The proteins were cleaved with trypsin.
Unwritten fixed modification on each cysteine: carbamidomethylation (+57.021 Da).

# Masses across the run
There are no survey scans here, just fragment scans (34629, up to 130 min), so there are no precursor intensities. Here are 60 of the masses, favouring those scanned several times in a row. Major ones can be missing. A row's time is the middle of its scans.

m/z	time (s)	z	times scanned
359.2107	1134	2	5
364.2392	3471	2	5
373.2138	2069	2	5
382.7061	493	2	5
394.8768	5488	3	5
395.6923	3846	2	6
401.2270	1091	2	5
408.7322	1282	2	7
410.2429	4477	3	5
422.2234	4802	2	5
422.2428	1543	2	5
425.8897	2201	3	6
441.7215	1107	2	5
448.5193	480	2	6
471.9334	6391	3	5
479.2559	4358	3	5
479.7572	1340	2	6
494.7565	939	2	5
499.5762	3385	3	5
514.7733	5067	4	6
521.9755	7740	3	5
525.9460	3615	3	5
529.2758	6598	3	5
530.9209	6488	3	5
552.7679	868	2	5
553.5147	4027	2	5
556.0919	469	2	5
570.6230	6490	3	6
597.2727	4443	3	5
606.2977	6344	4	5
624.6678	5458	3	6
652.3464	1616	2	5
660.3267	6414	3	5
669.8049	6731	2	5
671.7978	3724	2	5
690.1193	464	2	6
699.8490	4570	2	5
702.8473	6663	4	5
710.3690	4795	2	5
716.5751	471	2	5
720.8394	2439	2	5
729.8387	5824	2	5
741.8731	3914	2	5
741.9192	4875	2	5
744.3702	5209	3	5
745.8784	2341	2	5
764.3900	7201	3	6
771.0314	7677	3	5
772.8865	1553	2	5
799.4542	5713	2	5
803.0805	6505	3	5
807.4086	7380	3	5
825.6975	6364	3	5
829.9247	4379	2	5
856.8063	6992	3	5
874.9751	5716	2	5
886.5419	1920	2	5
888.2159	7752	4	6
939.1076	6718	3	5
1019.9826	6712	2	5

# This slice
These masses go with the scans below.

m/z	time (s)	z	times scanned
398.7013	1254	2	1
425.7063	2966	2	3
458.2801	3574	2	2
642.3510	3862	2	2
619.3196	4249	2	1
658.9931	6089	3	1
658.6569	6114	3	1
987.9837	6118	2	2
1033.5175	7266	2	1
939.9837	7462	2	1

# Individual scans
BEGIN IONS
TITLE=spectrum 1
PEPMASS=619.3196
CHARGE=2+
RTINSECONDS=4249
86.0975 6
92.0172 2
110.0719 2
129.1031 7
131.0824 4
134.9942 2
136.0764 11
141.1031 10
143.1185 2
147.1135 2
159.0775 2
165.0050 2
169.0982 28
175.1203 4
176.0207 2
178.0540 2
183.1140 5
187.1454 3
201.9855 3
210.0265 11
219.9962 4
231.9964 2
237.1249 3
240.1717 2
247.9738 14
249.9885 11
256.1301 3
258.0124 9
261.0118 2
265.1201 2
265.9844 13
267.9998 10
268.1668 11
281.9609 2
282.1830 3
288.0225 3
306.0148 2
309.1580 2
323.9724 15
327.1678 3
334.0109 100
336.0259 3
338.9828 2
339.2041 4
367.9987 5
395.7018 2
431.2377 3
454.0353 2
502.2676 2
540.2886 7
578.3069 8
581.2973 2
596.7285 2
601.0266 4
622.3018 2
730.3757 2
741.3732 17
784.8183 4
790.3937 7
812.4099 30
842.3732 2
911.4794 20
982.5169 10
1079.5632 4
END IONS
Peak identities: 175.12 is y1 +R, 431.24 is y4 +NAA, 578.31 is y5 +F, 741.37 is y6 +Y, 812.41 is y7 +A, 911.48 is y8 +V, 982.52 is y9 +A, 1079.56 is y10 +P, 540.29 is y10²⁺, 159.08 is b2 +SA, 256.13 is b3 +P, 327.17 is b4 +A, 309.16 is b4-H2O, 131.08 is a2, 268.17 is internal-PAV, 339.20 is internal-APAV, 502.27 is internal-PAVAY, 136.08 is Imm-Y
Peptide: SAPAVAYFNAAR
Probability: 99%

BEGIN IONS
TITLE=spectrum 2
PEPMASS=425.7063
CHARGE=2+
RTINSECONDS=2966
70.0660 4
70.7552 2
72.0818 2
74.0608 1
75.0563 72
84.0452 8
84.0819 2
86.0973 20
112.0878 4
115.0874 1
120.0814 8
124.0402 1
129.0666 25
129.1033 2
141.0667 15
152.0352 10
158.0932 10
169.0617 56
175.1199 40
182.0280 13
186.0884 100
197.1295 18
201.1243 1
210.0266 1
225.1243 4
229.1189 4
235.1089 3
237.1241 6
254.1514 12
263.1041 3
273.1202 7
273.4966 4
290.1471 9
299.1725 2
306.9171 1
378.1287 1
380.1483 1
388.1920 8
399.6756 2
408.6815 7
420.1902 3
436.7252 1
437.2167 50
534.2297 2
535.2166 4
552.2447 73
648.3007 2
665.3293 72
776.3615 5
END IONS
Peak identities: 175.12 is y1 +R, 290.15 is y2 +D, 437.22 is y3 +F, 552.24 is y4 +D, 665.33 is y5 +I, 186.09 is b2 +GQ, 299.17 is b3 +I, 273.12 is y2-NH3, 420.19 is y3-NH3, 534.23 is y4-H2O, 535.22 is y4-NH3, 648.30 is y5-NH3, 776.36 is y6-NH3, 388.19 is y6-H2O²⁺, 169.06 is b2-NH3, 158.09 is a2, 201.12 is internal-ID-CO, 229.12 is internal-ID, 235.11 is internal-DF-CO, 263.10 is internal-DF, 378.13 is internal-DFD, 84.05 is Imm-Q-NH3, 86.10 is Imm-L/I, 112.09 is Imm-R-NH3, 120.08 is Imm-F
Peptide: GQIDFDR
Probability: 99%

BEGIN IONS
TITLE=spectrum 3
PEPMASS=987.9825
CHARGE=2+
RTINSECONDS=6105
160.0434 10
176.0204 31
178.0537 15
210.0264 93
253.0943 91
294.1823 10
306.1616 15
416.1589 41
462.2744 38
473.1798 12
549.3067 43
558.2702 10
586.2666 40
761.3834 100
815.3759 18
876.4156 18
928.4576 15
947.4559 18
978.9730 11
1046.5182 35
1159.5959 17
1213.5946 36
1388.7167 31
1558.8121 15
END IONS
Peak identities: 294.18 is y2 +FK, 462.27 is y4 +PA, 549.31 is y5 +S, 761.38 is y7 +PD, 876.42 is y8 +D, 947.46 is y9 +A, 1046.52 is y10 +V, 1159.60 is y11 +I, 1388.72 is y13 +TQ, 1558.81 is y15 +GL, 253.09 is b2 +DH, 416.16 is b3 +Y, 473.18 is b4 +G, 586.27 is b5 +L, 815.38 is b7 +TQ, 928.46 is b8 +I, 1213.59 is b11 +VAD, 558.27 is a5, 978.97 is precursor-NH3²⁺
Peptide: DHYGLTQIVADPDSPAFK isolated at M+1
Probability: 99%

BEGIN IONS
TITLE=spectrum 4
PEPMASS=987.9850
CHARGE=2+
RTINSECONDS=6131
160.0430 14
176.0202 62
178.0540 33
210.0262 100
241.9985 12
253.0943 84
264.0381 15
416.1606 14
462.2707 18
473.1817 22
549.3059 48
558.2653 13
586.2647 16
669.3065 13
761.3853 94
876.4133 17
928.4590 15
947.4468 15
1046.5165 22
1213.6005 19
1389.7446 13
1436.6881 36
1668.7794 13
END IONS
Peak identities: 462.27 is y4, 549.31 is y5 +S, 761.39 is y7 +PD, 876.41 is y8 +D, 947.45 is y9 +A, 1046.52 is y10 +V, 253.09 is b2 +DH, 416.16 is b3 +Y, 473.18 is b4 +G, 586.26 is b5 +L, 928.46 is b8 +TQI, 1213.60 is b11 +VAD, 669.31 is b6-H2O, 558.27 is a5
Peptide: DHYGLTQIVADPDSPAFK isolated at M+1
Probability: 99%

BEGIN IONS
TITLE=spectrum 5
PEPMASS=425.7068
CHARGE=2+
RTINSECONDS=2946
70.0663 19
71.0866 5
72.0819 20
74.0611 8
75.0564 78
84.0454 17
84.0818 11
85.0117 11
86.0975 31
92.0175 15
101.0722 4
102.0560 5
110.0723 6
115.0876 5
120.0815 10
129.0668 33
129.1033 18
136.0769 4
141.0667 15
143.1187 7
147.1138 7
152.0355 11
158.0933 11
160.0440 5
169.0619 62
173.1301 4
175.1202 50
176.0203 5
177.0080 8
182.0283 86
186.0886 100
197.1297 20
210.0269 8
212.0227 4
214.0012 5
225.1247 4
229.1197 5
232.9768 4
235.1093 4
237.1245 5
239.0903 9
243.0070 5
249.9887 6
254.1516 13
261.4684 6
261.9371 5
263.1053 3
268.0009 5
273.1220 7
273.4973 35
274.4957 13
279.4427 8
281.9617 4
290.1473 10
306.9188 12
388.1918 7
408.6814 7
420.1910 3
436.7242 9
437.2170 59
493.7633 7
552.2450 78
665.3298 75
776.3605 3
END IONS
Same precursor as scan 2 and at about the same time. Recurring here: scan 2's b2, y1, y2, y3, y4 and y5.
Peak identities: 175.12 is y1 +R, 290.15 is y2 +D, 437.22 is y3 +F, 552.25 is y4 +D, 665.33 is y5 +I, 186.09 is b2 +GQ, 273.12 is y2-NH3, 420.19 is y3-NH3, 776.36 is y6-NH3, 388.19 is y6-H2O²⁺, 169.06 is b2-NH3, 158.09 is a2, 229.12 is internal-ID, 235.11 is internal-DF-CO, 263.11 is internal-DF, 84.05 is Imm-Q-NH3, 86.10 is Imm-L/I, 101.07 is Imm-Q, 120.08 is Imm-F
Peptide: GQIDFDR
Probability: 99%

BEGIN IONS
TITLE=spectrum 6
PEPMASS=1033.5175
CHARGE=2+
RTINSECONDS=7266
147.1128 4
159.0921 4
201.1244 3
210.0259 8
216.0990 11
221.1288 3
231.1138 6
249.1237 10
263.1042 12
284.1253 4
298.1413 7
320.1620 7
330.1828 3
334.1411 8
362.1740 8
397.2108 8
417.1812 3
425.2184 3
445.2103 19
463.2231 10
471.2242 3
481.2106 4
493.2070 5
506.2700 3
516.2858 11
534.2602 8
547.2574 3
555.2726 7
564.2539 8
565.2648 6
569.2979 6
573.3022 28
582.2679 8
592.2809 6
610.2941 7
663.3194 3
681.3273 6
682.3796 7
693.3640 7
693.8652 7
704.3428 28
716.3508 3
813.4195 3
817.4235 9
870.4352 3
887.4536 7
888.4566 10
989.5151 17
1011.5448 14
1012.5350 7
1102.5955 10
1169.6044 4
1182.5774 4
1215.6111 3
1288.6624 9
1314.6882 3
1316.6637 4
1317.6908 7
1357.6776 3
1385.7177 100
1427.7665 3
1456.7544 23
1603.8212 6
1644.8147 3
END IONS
Peak identities: 147.11 is y1 +K, 516.29 is y6, 573.30 is y7 +G, 704.34 is y8 +M, 817.42 is y9 +I, 888.46 is y10 +A, 989.52 is y11 +T, 1102.60 is y12 +I, 1288.66 is y14 +GE, 1385.72 is y15 +P, 693.36 is y15²⁺, 1456.75 is y16 +A, 1603.82 is y17 +F, 263.10 is b2 +FD, 362.17 is b3 +V, 463.22 is b4 +T, 610.29 is b5 +F, 681.33 is b6 +A, 445.21 is b4-H2O, 592.28 is b5-H2O, 663.32 is b6-H2O, 201.12 is internal-VT, 216.10 is internal-SGA, 221.13 is internal-TF-CO, 231.11 is internal-TF-H2O, 249.12 is internal-TF, 284.13 is internal-PGE, 320.16 is internal-TFA, 397.21 is internal-PGEI, 569.30 is internal-PGEITA, 693.87 is y15²⁺ iso1
Peptide: FDVTFAPGEITAIMGPSGAGK
Probability: 99%

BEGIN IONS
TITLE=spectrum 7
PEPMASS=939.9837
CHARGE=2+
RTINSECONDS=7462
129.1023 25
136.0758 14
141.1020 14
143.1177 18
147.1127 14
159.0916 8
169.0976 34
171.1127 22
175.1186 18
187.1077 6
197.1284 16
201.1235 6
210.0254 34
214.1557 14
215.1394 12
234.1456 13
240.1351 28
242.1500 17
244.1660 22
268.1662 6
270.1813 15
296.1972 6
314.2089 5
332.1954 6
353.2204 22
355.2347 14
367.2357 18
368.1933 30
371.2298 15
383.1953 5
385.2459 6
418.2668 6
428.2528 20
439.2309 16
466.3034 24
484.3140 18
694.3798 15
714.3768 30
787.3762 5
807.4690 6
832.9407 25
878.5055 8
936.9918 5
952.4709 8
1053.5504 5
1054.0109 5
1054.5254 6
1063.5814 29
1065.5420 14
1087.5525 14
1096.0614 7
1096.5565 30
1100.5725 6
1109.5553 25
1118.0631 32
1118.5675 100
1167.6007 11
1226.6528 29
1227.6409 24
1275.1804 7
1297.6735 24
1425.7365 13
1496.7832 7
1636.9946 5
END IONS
Peak identities: 147.11 is y1 +K, 234.15 is y2 +S, 418.27 is y4 +AL, 694.38 is y6 +FE, 807.47 is y7 +I, 878.51 is y8 +A, 1063.58 is y10 +GQ, 1226.65 is y11 +Y, 1297.67 is y12 +A, 1425.74 is y13 +Q, 1496.78 is y14 +A, 832.94 is y16²⁺ +PA, 383.20 is b4, 129.10 is y1-H2O, 1167.60 is b12-H2O, 187.11 is a2, 240.14 is internal-PAA, 268.17 is internal-VPA, 332.20 is internal-AIF, 368.19 is internal-PAAQ, 439.23 is internal-PAAQA, 136.08 is Imm-Y
Peptide: DVPAAQAYGQAIFEALSK
Probability: 99%

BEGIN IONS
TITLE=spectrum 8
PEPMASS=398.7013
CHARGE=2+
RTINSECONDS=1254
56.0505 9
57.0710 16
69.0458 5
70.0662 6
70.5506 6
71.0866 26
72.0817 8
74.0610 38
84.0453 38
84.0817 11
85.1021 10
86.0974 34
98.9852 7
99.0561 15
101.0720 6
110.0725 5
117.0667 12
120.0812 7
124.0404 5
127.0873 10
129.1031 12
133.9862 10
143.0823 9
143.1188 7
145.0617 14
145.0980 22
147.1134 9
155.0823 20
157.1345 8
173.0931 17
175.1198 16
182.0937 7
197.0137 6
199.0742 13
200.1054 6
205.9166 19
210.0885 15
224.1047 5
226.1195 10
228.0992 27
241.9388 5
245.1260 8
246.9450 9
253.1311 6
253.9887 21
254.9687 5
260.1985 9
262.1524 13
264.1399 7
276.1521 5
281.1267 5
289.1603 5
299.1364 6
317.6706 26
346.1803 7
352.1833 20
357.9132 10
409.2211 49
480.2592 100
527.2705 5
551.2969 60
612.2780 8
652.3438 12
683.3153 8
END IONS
Peak identities: 175.12 is y1 +R, 262.15 is y2 +S, 409.22 is y3 +F, 480.26 is y4 +A, 551.30 is y5 +A, 276.15 is y5²⁺, 652.34 is y6 +T, 145.06 is b2 +GS, 245.13 is y2-NH3, 317.67 is y6-H2O²⁺, 228.10 is b3-H2O, 299.14 is b4-H2O, 117.07 is a2, 74.06 is Imm-T, 120.08 is Imm-F
Peptide: GSTAAFSR
Probability: 99%

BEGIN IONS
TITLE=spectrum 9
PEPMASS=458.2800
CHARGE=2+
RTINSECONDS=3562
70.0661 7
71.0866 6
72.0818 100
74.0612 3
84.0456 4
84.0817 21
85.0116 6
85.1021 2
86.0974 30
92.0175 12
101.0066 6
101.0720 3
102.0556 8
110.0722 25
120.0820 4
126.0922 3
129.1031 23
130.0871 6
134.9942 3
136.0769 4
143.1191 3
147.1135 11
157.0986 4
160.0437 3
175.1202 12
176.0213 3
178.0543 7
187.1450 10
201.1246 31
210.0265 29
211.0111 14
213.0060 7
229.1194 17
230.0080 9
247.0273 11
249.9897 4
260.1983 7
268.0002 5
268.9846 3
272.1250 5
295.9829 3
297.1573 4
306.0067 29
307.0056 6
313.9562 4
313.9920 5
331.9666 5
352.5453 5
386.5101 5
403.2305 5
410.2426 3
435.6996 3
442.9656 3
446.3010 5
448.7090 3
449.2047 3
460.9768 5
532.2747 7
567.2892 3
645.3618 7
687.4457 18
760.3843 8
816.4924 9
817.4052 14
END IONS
Peak identities: 147.11 is y1 +K, 260.20 is y2 +L, 446.30 is y4 +SV, 687.45 is y7 +GAI, 816.49 is y8 +E, 229.12 is b2 +VE, 129.10 is y1-H2O, 130.09 is y1-NH3, 201.12 is a2, 72.08 is Imm-V, 84.05 is Imm-E-H2O, 84.08 is Imm-K-NH3, 86.10 is Imm-L/I, 102.06 is Imm-E
Peptide: VEGAISVLK
Probability: 70%
Not ruled out: VEGALSVLK (30%)

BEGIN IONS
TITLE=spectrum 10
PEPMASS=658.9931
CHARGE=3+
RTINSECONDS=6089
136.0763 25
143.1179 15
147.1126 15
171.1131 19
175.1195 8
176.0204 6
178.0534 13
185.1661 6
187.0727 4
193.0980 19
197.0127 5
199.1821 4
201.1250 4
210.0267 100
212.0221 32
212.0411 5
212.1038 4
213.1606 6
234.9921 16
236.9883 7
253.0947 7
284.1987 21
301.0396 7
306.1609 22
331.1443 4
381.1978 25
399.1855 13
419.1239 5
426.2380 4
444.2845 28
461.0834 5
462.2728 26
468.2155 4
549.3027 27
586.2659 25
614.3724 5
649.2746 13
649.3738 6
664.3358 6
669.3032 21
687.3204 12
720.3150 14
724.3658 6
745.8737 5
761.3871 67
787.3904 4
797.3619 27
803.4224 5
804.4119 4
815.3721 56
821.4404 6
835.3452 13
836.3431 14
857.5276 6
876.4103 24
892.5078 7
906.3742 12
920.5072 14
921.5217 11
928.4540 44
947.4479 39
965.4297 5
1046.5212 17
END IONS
Peak identities: 147.11 is y1 +K, 462.27 is y4 +PAF, 549.30 is y5 +S, 664.34 is y6 +D, 761.39 is y7 +P, 381.20 is y7²⁺, 876.41 is y8 +D, 947.45 is y9 +A, 1046.52 is y10 +V, 253.09 is b2 +DH, 586.27 is b5 +YGL, 687.32 is b6 +T, 815.37 is b7 +Q, 928.45 is b8 +I, 669.30 is b6-H2O, 797.36 is b7-H2O, 399.19 is b7-H2O²⁺, 143.12 is internal-GL-CO, 171.11 is internal-GL, 185.17 is internal-IV-CO, 187.07 is internal-AD, 213.16 is internal-IV, 284.20 is internal-IVA, 136.08 is Imm-Y
Peptide: DHYGLTQIVADPDSPAFK isolated at M+1
Probability: 99%

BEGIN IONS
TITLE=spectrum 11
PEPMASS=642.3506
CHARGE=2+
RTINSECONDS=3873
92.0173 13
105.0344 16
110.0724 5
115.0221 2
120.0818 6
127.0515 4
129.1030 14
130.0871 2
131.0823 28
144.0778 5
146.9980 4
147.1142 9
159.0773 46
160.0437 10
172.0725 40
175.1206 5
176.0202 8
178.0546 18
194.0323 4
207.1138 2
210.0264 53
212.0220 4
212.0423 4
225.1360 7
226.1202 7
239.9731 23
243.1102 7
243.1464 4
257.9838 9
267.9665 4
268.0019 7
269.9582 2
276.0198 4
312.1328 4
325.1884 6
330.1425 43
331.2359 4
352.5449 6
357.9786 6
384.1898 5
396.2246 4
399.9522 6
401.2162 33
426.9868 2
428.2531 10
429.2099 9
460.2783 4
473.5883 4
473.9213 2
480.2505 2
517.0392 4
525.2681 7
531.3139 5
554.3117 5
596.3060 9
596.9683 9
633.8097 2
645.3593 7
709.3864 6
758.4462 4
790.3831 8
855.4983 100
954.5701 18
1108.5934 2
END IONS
Peak identities: -
Peptide: no peptide assigned

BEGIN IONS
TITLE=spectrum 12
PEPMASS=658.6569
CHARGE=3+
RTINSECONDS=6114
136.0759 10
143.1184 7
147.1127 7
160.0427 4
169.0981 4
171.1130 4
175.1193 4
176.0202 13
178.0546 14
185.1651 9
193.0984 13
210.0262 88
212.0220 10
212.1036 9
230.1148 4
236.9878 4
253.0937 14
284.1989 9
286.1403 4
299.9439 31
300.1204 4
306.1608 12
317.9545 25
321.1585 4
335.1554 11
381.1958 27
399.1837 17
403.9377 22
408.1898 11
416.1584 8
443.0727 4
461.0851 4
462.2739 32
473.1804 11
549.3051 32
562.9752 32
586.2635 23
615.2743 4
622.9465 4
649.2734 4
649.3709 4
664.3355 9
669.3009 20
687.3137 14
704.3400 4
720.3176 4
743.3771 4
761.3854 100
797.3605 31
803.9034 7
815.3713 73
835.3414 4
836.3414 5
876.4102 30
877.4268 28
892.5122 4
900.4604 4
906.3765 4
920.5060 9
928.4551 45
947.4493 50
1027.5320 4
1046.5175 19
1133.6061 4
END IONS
Peak identities: 147.11 is y1 +K, 462.27 is y4 +PAF, 549.31 is y5 +S, 664.34 is y6 +D, 761.39 is y7 +P, 381.20 is y7²⁺, 876.41 is y8 +D, 947.45 is y9 +A, 1046.52 is y10 +V, 253.09 is b2 +DH, 416.16 is b3 +Y, 473.18 is b4 +G, 586.26 is b5 +L, 687.31 is b6 +T, 815.37 is b7 +Q, 408.19 is b7²⁺, 928.46 is b8 +I, 1027.53 is b9 +V, 743.38 is y7-H2O, 669.30 is b6-H2O, 335.16 is b6-H2O²⁺, 797.36 is b7-H2O, 399.18 is b7-H2O²⁺, 704.34 is b13-H2O²⁺, 900.46 is a8, 143.12 is internal-GL-CO, 169.10 is internal-PA, 171.11 is internal-GL, 212.10 is internal-TQ-H2O, 230.11 is internal-TQ, 284.20 is internal-IVA, 286.14 is internal-VAD, 300.12 is internal-PDS, 136.08 is Imm-Y
Peptide: DHYGLTQIVADPDSPAFK
Probability: 90%
Not ruled out: DHYGITQIVADPDSPAFK (10%)
Likely co-fragmented peptide: GYFVRPTVFADANNDMR [z=3] - 175.12 is y1, 306.16 is y2, 649.27 is y5, 835.34 is y7, 906.38 is y8, 920.51 is b8

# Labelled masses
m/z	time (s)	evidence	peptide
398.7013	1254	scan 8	GSTAAFSR
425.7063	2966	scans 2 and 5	GQIDFDR
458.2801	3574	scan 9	VEGAISVLK (I or L uncertain)
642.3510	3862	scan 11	unlabelled
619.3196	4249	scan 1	SAPAVAYFNAAR
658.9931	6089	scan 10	DHYGLTQIVADPDSPAFK isolated at M+1
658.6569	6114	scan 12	DHYGLTQIVADPDSPAFK
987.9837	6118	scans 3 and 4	DHYGLTQIVADPDSPAFK isolated at M+1
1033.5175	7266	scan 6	FDVTFAPGEITAIMGPSGAGK
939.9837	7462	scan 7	DVPAAQAYGQAIFEALSK